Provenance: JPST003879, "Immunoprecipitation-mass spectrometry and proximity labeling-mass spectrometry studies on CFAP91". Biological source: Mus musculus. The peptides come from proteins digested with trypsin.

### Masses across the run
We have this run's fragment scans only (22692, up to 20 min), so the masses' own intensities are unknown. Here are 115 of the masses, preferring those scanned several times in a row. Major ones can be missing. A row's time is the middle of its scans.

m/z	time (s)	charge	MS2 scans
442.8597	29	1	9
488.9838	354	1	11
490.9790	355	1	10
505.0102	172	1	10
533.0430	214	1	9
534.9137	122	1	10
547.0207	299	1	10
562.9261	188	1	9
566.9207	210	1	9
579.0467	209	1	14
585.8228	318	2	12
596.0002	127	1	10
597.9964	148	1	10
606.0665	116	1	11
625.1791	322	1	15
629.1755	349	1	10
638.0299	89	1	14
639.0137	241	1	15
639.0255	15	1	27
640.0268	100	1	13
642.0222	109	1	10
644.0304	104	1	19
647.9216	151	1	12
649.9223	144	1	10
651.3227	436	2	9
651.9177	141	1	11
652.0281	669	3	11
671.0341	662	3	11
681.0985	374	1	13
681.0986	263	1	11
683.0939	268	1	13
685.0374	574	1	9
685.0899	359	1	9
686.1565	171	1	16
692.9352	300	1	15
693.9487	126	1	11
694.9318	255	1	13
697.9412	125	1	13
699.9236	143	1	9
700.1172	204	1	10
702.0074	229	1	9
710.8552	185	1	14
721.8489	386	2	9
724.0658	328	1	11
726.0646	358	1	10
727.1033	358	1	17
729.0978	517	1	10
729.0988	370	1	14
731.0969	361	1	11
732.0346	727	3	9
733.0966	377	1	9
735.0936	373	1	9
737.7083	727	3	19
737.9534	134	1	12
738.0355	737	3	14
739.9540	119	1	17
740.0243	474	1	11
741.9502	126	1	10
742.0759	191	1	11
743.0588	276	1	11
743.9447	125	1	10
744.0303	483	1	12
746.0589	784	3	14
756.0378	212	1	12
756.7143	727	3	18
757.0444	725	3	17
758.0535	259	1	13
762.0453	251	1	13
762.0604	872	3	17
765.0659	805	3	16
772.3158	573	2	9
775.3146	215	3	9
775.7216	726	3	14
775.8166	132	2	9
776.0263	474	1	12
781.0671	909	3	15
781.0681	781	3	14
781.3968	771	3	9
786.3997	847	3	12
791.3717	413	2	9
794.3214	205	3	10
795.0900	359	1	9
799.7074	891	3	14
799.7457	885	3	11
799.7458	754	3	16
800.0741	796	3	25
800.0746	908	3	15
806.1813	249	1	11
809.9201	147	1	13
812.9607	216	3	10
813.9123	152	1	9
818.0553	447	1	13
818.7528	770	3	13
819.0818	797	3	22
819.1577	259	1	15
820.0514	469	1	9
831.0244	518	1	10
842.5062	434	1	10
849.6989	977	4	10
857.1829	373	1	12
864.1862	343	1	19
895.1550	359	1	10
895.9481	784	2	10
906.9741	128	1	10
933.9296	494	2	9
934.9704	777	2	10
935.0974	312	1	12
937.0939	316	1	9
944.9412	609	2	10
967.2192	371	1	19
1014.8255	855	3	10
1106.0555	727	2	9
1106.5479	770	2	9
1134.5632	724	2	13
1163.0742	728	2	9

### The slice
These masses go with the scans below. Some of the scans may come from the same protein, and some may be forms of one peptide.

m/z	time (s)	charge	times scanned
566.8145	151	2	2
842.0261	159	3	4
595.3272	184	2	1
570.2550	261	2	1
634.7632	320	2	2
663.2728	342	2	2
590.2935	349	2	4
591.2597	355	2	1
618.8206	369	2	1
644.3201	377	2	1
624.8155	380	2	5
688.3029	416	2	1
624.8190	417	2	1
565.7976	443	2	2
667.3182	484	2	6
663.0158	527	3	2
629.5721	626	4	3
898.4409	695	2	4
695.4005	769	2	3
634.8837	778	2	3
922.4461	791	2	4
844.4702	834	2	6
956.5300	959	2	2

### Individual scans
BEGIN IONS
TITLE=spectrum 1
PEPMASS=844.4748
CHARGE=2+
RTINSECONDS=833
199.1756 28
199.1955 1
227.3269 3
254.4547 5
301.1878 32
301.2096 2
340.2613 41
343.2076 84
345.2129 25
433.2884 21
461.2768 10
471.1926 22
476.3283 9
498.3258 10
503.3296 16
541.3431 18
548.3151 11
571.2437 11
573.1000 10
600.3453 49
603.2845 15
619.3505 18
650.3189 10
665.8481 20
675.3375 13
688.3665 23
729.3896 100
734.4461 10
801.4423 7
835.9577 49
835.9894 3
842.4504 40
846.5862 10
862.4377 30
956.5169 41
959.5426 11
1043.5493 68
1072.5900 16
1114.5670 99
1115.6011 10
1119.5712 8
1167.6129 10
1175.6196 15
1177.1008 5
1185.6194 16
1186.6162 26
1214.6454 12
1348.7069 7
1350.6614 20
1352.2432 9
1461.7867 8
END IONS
Putative IDs:
#1 LLIYAASNLESGIPAR | 99%
Explained peaks: 340.2613 = b3; 343.2076 = y3; 461.2768 = internal-LIYA; 503.3296 = b4; 600.3453 = y6; 665.8481 = y13-H2O^2; 729.3896 = y7; 835.9577 = precursor-NH3^2; 956.5169 = y9; 959.5426 = b9; 1043.5493 = y10; 1114.5670 = y11; 1167.6129 = y12-H2O; 1175.6196 = b11; 1185.6194 = y12; 1214.6454 = b12-H2O; 1348.7069 = y13; 1461.7867 = y14

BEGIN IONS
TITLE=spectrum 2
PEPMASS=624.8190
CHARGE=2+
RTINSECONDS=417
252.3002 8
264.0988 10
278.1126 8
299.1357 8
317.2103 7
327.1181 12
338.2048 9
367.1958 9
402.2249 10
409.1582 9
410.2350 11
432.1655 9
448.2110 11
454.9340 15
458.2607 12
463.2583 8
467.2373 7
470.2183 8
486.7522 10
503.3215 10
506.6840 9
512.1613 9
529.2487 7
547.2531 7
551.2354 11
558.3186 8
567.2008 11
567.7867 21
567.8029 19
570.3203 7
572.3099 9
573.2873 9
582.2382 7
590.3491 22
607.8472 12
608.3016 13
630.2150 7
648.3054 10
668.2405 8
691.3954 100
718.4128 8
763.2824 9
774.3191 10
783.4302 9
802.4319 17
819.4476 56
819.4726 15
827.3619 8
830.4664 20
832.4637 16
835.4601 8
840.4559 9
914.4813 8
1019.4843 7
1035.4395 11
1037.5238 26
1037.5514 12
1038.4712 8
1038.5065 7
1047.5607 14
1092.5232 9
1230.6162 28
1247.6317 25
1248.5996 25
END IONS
Putative IDs:
#1 NPSMQTSVSLGK | 99%
Explained peaks: 299.1357 = b3; 410.2350 = y8^2; 467.2373 = y9-NH3^2; 503.3215 = y5; 567.7867 = y11^2; 590.3491 = y6; 691.3954 = y7; 802.4319 = y8-NH3; 819.4476 = y8; 827.3619 = b8-H2O; 1037.5238 = y10

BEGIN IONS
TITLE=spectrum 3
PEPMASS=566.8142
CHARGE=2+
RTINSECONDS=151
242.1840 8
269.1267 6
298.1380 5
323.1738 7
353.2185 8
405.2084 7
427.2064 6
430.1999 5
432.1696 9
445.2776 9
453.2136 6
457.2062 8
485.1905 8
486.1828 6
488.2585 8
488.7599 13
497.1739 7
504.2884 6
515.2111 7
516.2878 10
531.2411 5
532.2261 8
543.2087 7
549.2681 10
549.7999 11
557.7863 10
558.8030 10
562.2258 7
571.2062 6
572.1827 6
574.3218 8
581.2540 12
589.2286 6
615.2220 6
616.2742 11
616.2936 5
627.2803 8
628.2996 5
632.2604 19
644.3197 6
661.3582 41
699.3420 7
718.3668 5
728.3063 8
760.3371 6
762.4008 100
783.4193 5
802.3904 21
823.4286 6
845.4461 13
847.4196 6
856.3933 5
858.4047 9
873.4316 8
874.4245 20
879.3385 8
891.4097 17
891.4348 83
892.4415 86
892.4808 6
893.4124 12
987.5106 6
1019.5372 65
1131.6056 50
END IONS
Putative IDs:
#1 LKETSENALK | 99%
Explained peaks: 242.1840 = b2; 353.2185 = b3-H2O; 432.1696 = internal-TSEN; 445.2776 = y4; 574.3218 = y5; 644.3197 = y6-NH3; 661.3582 = y6; 762.4008 = y7; 802.3904 = b7; 856.3933 = b8-NH3; 873.4316 = b8; 874.4245 = y8-NH3; 891.4348 = y8; 892.4415 = y8 isotope; 1019.5372 = y9

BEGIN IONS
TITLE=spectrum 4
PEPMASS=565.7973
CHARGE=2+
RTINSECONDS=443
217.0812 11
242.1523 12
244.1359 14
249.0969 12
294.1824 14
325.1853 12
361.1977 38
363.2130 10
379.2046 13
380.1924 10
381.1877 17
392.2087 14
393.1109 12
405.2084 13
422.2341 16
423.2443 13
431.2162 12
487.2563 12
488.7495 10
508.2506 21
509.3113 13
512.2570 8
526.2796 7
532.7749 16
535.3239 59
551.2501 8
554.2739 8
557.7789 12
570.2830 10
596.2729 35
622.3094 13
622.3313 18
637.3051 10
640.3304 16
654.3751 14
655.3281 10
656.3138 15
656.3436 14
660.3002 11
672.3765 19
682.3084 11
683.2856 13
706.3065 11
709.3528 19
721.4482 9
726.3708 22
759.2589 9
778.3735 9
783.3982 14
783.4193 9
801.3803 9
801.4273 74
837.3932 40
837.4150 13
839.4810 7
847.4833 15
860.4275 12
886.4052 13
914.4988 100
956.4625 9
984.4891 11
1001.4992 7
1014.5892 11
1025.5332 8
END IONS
Putative IDs:
#1 SEIEHLQFK | 99%
Explained peaks: 217.0812 = b2; 294.1824 = y2; 380.1924 = internal-IEH; 392.2087 = y6-H2O^2; 405.2084 = y3-NH3; 422.2341 = y3; 508.2506 = internal-EHLQ; 526.2796 = internal-HLQF; 535.3239 = y4; 596.2729 = b5; 672.3765 = y5; 709.3528 = b6; 783.4193 = y6-H2O; 801.4273 = y6; 837.4150 = b7; 914.4988 = y7; 984.4891 = b8; 1025.5332 = y8-H2O

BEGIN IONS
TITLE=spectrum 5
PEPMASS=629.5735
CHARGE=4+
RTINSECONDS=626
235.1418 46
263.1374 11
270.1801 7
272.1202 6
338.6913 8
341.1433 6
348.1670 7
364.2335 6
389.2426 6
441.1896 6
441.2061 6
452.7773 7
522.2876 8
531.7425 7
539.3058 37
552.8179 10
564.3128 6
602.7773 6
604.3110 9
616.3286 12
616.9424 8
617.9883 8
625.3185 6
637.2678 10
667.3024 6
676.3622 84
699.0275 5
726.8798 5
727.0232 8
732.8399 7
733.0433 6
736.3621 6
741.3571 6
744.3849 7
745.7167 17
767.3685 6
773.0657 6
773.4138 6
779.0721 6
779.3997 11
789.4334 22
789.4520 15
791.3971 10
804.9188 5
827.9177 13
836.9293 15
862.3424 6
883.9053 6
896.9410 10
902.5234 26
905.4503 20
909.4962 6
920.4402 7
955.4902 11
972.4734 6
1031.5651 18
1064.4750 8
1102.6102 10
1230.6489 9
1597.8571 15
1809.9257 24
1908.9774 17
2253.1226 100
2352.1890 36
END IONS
Putative IDs:
#1 YVGTWVHGQQEGAAELIHLNHR | 99%
Explained peaks: 235.1418 = a2; 263.1374 = b2; 338.6913 = y5^2; 364.2335 = internal-LIH; 522.2876 = y4-NH3; 539.3058 = y4; 625.3185 = precursor-NH3^4; 676.3622 = y5; 699.0275 = y18^3; 744.3849 = y13^2; 789.4520 = y6; 827.9177 = y15-H2O^2; 836.9293 = y15^2; 896.9410 = y16-NH3^2; 902.5234 = y7; 905.4503 = y16^2; 920.4402 = b17^2; 1031.5651 = y8; 1102.6102 = y9; 1230.6489 = y11; 1809.9257 = y16; 1908.9774 = y17; 2253.1226 = y20; 2352.1890 = y21

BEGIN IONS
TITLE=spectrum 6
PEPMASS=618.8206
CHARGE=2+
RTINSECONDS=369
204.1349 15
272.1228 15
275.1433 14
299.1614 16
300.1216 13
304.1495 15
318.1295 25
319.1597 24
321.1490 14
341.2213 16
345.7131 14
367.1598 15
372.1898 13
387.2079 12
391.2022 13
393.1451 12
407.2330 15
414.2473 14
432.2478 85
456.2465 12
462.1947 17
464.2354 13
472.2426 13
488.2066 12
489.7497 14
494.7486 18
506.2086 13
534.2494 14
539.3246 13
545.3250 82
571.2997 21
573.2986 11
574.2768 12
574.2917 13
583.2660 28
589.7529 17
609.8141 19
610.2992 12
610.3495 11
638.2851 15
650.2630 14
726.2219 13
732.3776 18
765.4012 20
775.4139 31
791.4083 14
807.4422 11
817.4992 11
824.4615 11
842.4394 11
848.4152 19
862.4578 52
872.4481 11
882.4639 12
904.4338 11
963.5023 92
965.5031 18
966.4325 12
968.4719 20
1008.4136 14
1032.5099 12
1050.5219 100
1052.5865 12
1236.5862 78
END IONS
Putative IDs:
#1 SVSTSTEIIN(deam)GK | 99%
Explained peaks: 204.1349 = y2; 318.1295 = internal-STE; 319.1597 = y3; 432.2478 = y4; 545.3250 = y5; 609.8141 = precursor-H2O^2; 610.2992 = precursor-NH3^2; 775.4139 = y7; 862.4578 = y8; 963.5023 = y9; 1032.5099 = y10-H2O; 1050.5219 = y10

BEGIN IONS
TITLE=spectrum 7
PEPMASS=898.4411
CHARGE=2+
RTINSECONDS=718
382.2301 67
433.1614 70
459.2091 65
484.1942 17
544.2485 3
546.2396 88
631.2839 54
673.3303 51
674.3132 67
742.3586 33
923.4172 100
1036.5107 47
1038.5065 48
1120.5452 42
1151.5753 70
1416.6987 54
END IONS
Putative IDs:
#1 STEDLTLLYSYEHPK | 90%
Explained peaks: 433.1614 = b4; 459.2091 = internal-TEDL; 546.2396 = b5; 673.3303 = y5; 742.3586 = b7-H2O; 923.4172 = y7; 1036.5107 = b9

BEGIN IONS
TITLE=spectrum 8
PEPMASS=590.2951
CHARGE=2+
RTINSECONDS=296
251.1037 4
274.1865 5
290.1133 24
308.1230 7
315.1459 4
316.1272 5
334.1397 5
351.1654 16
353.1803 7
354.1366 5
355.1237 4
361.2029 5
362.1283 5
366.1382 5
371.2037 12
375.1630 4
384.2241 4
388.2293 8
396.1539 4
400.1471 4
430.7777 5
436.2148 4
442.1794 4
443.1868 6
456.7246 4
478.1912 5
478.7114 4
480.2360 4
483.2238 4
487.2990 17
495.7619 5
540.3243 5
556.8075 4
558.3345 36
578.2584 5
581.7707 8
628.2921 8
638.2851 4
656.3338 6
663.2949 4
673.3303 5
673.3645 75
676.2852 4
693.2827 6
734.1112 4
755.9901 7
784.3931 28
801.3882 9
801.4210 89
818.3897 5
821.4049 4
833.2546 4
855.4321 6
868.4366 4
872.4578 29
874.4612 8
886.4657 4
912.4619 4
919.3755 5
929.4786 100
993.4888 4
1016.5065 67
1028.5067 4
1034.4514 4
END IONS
Putative IDs:
#1 YSGAQDAVNVR | 99%
Explained peaks: 251.1037 = b2; 274.1865 = y2; 290.1133 = b3-H2O; 308.1230 = b3; 371.2037 = y3-NH3; 384.2241 = internal-AVNV; 388.2293 = y3; 456.7246 = y9-NH3^2; 487.2990 = y4; 558.3345 = y5; 581.7707 = precursor-NH3^2; 656.3338 = y6-NH3; 673.3645 = y6; 693.2827 = b7; 784.3931 = y7-NH3; 801.4210 = y7; 855.4321 = y8-NH3; 872.4578 = y8; 929.4786 = y9; 1016.5065 = y10

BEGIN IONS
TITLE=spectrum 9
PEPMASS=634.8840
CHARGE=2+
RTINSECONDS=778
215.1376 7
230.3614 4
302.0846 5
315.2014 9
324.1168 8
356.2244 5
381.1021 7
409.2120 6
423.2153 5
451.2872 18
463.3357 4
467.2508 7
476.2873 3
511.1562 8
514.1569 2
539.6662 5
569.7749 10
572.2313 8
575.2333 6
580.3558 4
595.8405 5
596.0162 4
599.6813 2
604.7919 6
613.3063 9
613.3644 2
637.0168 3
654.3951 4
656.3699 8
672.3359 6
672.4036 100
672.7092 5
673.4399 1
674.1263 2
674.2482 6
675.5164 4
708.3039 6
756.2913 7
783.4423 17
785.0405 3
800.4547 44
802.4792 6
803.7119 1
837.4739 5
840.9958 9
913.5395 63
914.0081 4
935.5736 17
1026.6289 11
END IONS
Putative IDs:
#1 ELLLQPVTISR | 99%
Explained peaks: 215.1376 = a2; 356.2244 = b3; 451.2872 = b4-H2O; 476.2873 = y4; 654.3951 = y6-H2O; 672.4036 = y6; 783.4423 = y7-NH3; 800.4547 = y7; 913.5395 = y8; 1026.6289 = y9

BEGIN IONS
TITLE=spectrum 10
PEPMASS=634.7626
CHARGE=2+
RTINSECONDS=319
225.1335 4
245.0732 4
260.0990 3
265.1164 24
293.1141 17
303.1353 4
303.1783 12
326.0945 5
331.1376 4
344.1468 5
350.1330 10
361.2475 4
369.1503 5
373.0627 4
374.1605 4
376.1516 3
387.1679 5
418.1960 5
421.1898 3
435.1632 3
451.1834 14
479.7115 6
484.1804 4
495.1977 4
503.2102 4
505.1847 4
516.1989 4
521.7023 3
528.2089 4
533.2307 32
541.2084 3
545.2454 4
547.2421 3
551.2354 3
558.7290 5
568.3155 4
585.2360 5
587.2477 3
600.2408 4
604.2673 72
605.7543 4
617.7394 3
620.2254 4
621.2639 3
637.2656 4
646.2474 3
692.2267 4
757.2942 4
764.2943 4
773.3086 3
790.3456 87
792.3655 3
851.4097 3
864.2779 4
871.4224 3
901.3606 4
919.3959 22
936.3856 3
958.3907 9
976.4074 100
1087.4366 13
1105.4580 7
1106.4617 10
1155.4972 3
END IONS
Putative IDs:
#1 YEGEWADDQR | 99%
Explained peaks: 265.1164 = a2; 293.1141 = b2; 303.1783 = y2; 350.1330 = b3; 387.1679 = y6-NH3^2; 479.7115 = y8-H2O^2; 516.1989 = y4-NH3; 533.2307 = y4; 587.2477 = y5-NH3; 604.2673 = y5; 773.3086 = y6-NH3; 790.3456 = y6; 919.3959 = y7; 958.3907 = y8-H2O; 976.4074 = y8; 1087.4366 = y9-H2O; 1105.4580 = y9; 1106.4617 = y9 isotope

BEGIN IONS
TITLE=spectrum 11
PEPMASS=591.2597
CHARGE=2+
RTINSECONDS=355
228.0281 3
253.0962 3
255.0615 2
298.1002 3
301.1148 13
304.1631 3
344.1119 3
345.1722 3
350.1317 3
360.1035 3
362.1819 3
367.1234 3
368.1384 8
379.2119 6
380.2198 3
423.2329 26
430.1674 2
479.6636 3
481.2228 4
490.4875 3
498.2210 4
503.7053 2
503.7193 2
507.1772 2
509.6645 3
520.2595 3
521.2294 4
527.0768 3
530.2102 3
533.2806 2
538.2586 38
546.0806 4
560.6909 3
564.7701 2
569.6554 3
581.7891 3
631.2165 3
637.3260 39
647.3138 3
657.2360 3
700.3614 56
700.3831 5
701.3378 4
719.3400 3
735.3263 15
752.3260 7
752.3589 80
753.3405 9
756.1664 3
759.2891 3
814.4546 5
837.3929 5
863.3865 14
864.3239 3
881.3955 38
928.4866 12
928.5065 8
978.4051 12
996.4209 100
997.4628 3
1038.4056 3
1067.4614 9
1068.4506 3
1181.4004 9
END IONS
Putative IDs:
#1 (cam)-GADEDVDTFR | 90%
Explained peaks: 301.1148 = b3; 360.1035 = internal-DED; 423.2329 = y3; 521.2294 = y4-NH3; 538.2586 = y4; 637.3260 = y5; 735.3263 = y6-NH3; 752.3589 = y6; 863.3865 = y7-H2O; 881.3955 = y7; 978.4051 = y8-H2O; 996.4209 = y8; 1067.4614 = y9

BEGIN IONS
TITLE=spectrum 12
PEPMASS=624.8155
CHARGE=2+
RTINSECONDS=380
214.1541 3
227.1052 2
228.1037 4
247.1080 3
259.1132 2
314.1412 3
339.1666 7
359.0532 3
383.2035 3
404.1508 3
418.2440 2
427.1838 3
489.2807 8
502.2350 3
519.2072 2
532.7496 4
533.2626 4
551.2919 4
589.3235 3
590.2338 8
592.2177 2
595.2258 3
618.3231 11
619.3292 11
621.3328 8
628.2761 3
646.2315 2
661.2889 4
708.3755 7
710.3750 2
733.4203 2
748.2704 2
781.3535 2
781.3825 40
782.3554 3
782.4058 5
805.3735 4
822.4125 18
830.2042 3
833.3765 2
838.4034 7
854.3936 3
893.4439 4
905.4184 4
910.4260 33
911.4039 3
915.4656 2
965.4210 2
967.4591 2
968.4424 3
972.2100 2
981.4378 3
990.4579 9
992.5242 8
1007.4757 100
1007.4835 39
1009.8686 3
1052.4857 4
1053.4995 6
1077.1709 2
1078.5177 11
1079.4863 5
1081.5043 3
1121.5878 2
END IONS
Putative IDs:
#1 (cam)-LAPEYEAAATR | 40%
Explained peaks: 214.1541 = a2; 227.1052 = internal-PE; 418.2440 = y4; 489.2807 = y5; 519.2072 = internal-PEYE; 618.3231 = y6; 781.3825 = y7; 910.4260 = y8; 990.4579 = y9-NH3; 1007.4757 = y9; 1078.5177 = y10

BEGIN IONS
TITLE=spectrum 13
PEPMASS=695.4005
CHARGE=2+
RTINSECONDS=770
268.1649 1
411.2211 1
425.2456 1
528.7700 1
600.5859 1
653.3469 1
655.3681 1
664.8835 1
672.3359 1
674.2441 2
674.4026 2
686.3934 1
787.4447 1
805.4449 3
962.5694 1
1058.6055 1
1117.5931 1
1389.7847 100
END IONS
Putative IDs:
#1 (ac)-TATLRPYLSAVR | 60%
Explained peaks: 411.2211 = b4-H2O; 686.3934 = precursor-H2O^2; 787.4447 = y7-H2O; 805.4449 = y7; 1389.7847 = precursor

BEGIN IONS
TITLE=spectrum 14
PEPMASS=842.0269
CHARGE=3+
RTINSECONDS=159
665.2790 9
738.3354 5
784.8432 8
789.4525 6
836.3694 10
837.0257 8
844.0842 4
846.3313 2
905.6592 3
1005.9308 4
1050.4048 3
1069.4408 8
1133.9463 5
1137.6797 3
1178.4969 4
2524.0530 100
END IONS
Putative IDs: unidentified

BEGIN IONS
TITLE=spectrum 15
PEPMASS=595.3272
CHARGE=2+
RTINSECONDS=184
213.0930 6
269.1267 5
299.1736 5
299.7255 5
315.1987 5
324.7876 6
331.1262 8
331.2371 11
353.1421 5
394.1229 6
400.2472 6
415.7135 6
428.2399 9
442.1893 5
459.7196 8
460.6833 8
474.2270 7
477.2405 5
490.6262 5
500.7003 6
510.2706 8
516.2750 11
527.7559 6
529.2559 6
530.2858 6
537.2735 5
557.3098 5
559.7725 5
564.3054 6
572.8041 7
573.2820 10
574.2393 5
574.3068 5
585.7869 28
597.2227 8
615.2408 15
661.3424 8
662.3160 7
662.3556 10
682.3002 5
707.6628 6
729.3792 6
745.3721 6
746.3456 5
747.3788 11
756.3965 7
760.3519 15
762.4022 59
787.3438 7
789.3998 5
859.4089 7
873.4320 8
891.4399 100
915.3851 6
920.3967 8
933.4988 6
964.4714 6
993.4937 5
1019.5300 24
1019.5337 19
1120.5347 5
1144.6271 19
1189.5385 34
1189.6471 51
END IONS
Compared with scan 3, the neutral mass is about 57.03 Da heavier. Shared peaks include that scan's y6, y7, y8 and y9. Shifted by that mass: that scan's b7 to 859.4089.
Putative IDs:
#1 (cam)-LKETSENALK | 85%
Explained peaks: 331.1262 = internal-SEN; 331.2371 = y3; 510.2706 = y9^2; 661.3424 = y6; 745.3721 = b6; 762.4022 = y7; 859.4089 = b7; 873.4320 = y8-H2O; 891.4399 = y8; 1019.5337 = y9; 1189.6471 = precursor

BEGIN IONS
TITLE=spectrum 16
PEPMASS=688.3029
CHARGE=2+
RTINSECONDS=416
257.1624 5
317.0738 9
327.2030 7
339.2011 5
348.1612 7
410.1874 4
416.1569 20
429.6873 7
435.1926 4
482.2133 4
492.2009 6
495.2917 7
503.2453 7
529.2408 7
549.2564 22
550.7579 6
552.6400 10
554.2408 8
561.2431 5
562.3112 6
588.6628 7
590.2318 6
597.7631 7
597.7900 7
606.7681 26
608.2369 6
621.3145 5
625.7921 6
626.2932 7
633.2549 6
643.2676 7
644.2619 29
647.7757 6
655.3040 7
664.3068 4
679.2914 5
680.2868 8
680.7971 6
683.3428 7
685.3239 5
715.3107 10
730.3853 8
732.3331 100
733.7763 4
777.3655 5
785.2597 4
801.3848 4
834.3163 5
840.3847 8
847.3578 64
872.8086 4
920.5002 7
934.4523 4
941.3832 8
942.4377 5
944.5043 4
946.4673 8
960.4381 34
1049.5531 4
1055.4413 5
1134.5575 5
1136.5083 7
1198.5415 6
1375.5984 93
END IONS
Putative IDs:
#1 YDHLDPAEMER | 99%
Explained peaks: 416.1569 = b3; 529.2408 = b4; 549.2564 = y9^2; 597.7631 = y10-H2O^2; 606.7681 = y10^2; 644.2619 = b5; 679.2914 = precursor-H2O^2; 715.3107 = y6-NH3; 732.3331 = y6; 847.3578 = y7; 941.3832 = b8; 942.4377 = y8-H2O; 960.4381 = y8; 1375.5984 = precursor

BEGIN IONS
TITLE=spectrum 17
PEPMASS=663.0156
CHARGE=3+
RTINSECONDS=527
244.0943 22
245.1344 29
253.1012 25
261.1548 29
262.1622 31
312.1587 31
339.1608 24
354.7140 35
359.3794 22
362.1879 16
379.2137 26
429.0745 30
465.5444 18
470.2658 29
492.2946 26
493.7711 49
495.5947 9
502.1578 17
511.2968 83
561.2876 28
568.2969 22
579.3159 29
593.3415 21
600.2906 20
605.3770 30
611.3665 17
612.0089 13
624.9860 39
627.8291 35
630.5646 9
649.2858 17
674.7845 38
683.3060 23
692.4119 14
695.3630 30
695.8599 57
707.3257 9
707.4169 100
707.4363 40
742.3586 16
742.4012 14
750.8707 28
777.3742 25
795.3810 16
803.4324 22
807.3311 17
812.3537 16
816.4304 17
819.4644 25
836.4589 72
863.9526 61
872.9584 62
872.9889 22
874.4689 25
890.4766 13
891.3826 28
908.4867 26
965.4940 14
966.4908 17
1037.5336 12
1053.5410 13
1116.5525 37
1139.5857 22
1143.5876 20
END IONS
Putative IDs:
#1 (cam)-GELIQHISSEEPVLHNK | 70%
Explained peaks: 244.0943 = b2; 261.1548 = y2; 339.1608 = b3-H2O; 470.2658 = b4; 492.2946 = internal-LIQH; 511.2968 = y4; 561.2876 = y10-H2O^2; 593.3415 = y5-NH3; 695.3630 = y12^2; 707.4169 = y6; 750.8707 = y13-NH3^2; 836.4589 = y7; 863.9526 = b15^2; 965.4940 = y8; 966.4908 = y8 isotope; 1139.5857 = y10

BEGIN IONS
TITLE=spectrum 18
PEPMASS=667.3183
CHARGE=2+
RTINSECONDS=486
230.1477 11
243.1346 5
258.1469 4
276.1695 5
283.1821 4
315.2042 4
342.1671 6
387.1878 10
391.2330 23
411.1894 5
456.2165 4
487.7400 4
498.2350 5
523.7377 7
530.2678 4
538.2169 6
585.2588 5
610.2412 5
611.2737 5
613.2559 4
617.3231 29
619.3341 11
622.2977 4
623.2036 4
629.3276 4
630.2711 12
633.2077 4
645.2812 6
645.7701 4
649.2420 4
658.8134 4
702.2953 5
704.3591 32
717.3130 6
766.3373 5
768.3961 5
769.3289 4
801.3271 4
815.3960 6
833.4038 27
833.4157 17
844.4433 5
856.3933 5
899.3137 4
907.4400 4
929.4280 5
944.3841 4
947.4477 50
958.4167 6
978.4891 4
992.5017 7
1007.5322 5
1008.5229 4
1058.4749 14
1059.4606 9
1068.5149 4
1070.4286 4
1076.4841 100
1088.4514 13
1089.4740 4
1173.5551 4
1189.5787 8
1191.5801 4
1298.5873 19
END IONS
Putative IDs:
#1 EKENSSEGPTQK | 55%
Explained peaks: 230.1477 = a2; 258.1469 = b2; 387.1878 = b3; 585.2588 = b11-H2O^2; 658.8134 = precursor-NH3^2; 815.3960 = y8-H2O; 833.4038 = y8; 929.4280 = y9-H2O; 947.4477 = y9; 958.4167 = b9; 1058.4749 = y10-H2O; 1059.4606 = b10; 1076.4841 = y10

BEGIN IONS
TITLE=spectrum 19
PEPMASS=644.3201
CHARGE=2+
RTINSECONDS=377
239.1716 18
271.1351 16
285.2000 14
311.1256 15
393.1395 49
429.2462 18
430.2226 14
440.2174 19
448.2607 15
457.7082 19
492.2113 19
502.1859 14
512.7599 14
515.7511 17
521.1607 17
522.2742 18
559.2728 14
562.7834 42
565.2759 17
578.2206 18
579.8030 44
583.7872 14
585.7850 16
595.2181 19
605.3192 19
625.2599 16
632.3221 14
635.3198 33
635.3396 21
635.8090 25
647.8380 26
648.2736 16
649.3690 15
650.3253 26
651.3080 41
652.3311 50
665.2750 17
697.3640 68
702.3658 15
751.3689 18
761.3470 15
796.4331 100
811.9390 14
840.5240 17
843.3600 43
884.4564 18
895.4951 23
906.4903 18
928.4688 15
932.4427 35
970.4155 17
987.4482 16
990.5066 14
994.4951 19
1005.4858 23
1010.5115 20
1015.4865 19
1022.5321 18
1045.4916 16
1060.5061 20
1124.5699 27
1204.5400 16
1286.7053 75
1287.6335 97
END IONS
Putative IDs:
#1 YNDVVHDLGQK | 99%
Explained peaks: 393.1395 = b3; 448.2607 = y8^2; 492.2113 = b4; 562.7834 = y10^2; 635.3198 = precursor-H2O^2; 635.8090 = precursor-NH3^2; 697.3640 = y6; 796.4331 = y7; 843.3600 = b7; 895.4951 = y8; 1010.5115 = y9; 1124.5699 = y10; 1287.6335 = precursor

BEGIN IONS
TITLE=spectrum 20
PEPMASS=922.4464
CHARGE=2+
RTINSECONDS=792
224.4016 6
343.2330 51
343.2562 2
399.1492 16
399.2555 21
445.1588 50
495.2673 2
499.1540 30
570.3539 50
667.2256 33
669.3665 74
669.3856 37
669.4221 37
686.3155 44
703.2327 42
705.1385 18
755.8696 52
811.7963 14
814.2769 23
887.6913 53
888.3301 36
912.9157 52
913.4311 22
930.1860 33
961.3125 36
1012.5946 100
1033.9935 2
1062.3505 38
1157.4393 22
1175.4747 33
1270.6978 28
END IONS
Putative IDs:
#1 GEEEEEEETLVNIVPK | 99%
Explained peaks: 343.2330 = y3; 445.1588 = b4; 570.3539 = y5; 669.4221 = y6; 703.2327 = b6; 755.8696 = y13-H2O^2; 814.2769 = b7-H2O; 913.4311 = precursor-H2O^2; 961.3125 = b8; 1012.5946 = y9; 1062.3505 = b9; 1157.4393 = b10-H2O; 1175.4747 = b10; 1270.6978 = y11

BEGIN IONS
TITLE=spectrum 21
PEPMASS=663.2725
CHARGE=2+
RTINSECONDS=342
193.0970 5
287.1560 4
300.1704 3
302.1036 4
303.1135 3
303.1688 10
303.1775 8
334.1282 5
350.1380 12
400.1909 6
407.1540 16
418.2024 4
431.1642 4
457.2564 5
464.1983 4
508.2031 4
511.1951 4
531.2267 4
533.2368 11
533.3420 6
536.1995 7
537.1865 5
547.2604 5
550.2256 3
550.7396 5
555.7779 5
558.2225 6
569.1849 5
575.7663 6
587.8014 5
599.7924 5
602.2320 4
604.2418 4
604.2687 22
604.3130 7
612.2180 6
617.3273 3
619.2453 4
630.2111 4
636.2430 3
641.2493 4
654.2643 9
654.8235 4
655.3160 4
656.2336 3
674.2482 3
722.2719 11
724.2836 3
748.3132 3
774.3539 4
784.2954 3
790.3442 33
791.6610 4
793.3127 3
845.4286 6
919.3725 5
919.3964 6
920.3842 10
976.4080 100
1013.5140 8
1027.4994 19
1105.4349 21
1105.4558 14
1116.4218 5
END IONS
Against scan 10, this peptide measures about 57.02 Da heavier. The peaks in common include scan 10's y2, y4, y5, y6, y7, y8 and y9. Shifted by that mass: that scan's b2 to 350.1380, b3 to 407.1540.
Putative IDs:
#1 (cam)-YEGEWADDQR | 85%
Explained peaks: 193.0970 = a1; 303.1775 = y2; 350.1380 = b2; 400.1909 = y3-H2O; 407.1540 = b3; 418.2024 = y3; 508.2031 = a4; 533.2368 = y4; 536.1995 = b4; 604.2687 = y5; 654.2643 = precursor-H2O^2; 722.2719 = b5; 790.3442 = y6; 793.3127 = b6; 919.3964 = y7; 976.4080 = y8; 1105.4558 = y9

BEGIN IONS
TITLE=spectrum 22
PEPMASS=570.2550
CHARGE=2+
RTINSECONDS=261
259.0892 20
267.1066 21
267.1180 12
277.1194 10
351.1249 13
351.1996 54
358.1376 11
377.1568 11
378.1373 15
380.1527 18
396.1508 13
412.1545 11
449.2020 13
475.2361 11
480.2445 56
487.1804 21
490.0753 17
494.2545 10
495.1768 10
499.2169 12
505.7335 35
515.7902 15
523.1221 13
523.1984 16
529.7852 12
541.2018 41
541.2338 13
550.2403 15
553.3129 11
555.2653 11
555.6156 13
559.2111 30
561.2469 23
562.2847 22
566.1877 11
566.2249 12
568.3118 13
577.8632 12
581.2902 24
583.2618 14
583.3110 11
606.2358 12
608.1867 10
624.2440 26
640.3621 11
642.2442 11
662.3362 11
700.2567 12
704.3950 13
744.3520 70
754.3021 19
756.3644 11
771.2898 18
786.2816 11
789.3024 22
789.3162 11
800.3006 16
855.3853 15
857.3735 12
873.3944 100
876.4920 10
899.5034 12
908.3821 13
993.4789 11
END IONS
Putative IDs:
#1 EHEYTEFGK | 99%
Explained peaks: 267.1066 = b2; 277.1194 = internal-EF; 351.1996 = y3; 378.1373 = b3-H2O; 396.1508 = b3; 480.2445 = y4; 505.7335 = y8^2; 523.1984 = internal-EYTE; 541.2018 = b4-H2O; 559.2111 = b4; 561.2469 = precursor-H2O^2; 581.2902 = y5; 642.2442 = b5-H2O; 744.3520 = y6; 771.2898 = b6-H2O; 789.3024 = b6; 855.3853 = y7-H2O; 873.3944 = y7

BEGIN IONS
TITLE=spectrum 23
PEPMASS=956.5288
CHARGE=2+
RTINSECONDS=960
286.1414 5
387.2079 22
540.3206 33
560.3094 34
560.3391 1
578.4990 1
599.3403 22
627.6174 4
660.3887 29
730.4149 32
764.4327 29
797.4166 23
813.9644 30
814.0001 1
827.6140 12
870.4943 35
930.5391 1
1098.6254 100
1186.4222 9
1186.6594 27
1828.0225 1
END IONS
Putative IDs:
#1 GDIVLTQSPASLAVSLGQR | 90%
Explained peaks: 286.1414 = b3; 560.3094 = y5; 599.3403 = b6; 730.4149 = y7; 764.4327 = y15^2; 797.4166 = b8-NH3; 813.9644 = y16^2; 870.4943 = y17^2; 930.5391 = y9; 1098.6254 = y11

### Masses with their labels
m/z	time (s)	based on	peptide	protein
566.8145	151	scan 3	LKETSENALK	Hspa4l
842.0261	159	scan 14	unlabelled	-
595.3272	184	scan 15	(cam)-LKETSENALK	Hspa4l
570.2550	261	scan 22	EHEYTEFGK	Allc
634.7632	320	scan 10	YEGEWADDQR	Rsph1
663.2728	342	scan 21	(cam)-YEGEWADDQR	Rsph1
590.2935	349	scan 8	YSGAQDAVNVR	Tdrd9
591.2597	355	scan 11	(cam)-GADEDVDTFR	Rsph1
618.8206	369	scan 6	SVSTSTEIIN(deam)GK	Dnajb3
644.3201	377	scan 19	YNDVVHDLGQK	Talpid3
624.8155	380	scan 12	(cam)-LAPEYEAAATR (only a guess)	Pdia3, if the peptide is right
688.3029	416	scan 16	YDHLDPAEMER	Hspa4l
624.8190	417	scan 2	NPSMQTSVSLGK	Enthd1
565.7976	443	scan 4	SEIEHLQFK	Bbs7
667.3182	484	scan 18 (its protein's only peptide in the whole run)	EKENSSEGPTQK (uncertain)	Spag16, if the peptide is right (rests on one peptide)
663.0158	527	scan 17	(cam)-GELIQHISSEEPVLHNK (uncertain)	Ldhal6b, if the peptide is right
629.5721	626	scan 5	YVGTWVHGQQEGAAELIHLNHR	Rsph1
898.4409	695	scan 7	STEDLTLLYSYEHPK	Enthd1
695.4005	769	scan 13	(ac)-TATLRPYLSAVR (uncertain)	Arpc4, if the peptide is right
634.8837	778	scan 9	ELLLQPVTISR	Arpc4
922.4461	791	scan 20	GEEEEEEETLVNIVPK	Rsph1
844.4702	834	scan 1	LLIYAASNLESGIPAR	Anti-lox-1 15C4 light chain (A0A097PUG4)
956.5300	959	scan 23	GDIVLTQSPASLAVSLGQR	Anti-lox-1 15C4 light chain (A0A097PUG4)

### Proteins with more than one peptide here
- Scans 1 and 23: 2 peptides of Anti-lox-1 15C4 light chain (A0A097PUG4). These scans cover residues 20-38 and 70-85 of its 238 residues.
- Scans 2 and 7: 2 peptides of ENTH domain containing 1 (Enthd1, E9Q1Z2). These scans cover residues 237-251 and 291-302 of its 618 residues.
- Scans 3, 15 and 16: 2 peptides of Heat shock 70 kDa protein 4L (Hspa4l, P48722). These scans cover residues 125-134 and 726-736 of its 838 residues.
- Scans 5, 10, 11, 20 and 21: 4 peptides of Radial spoke head 1 homolog (Rsph1, Q8VIG3). These scans cover residues 90-99, 137-158, 194-209 and 266-275 of its 301 residues.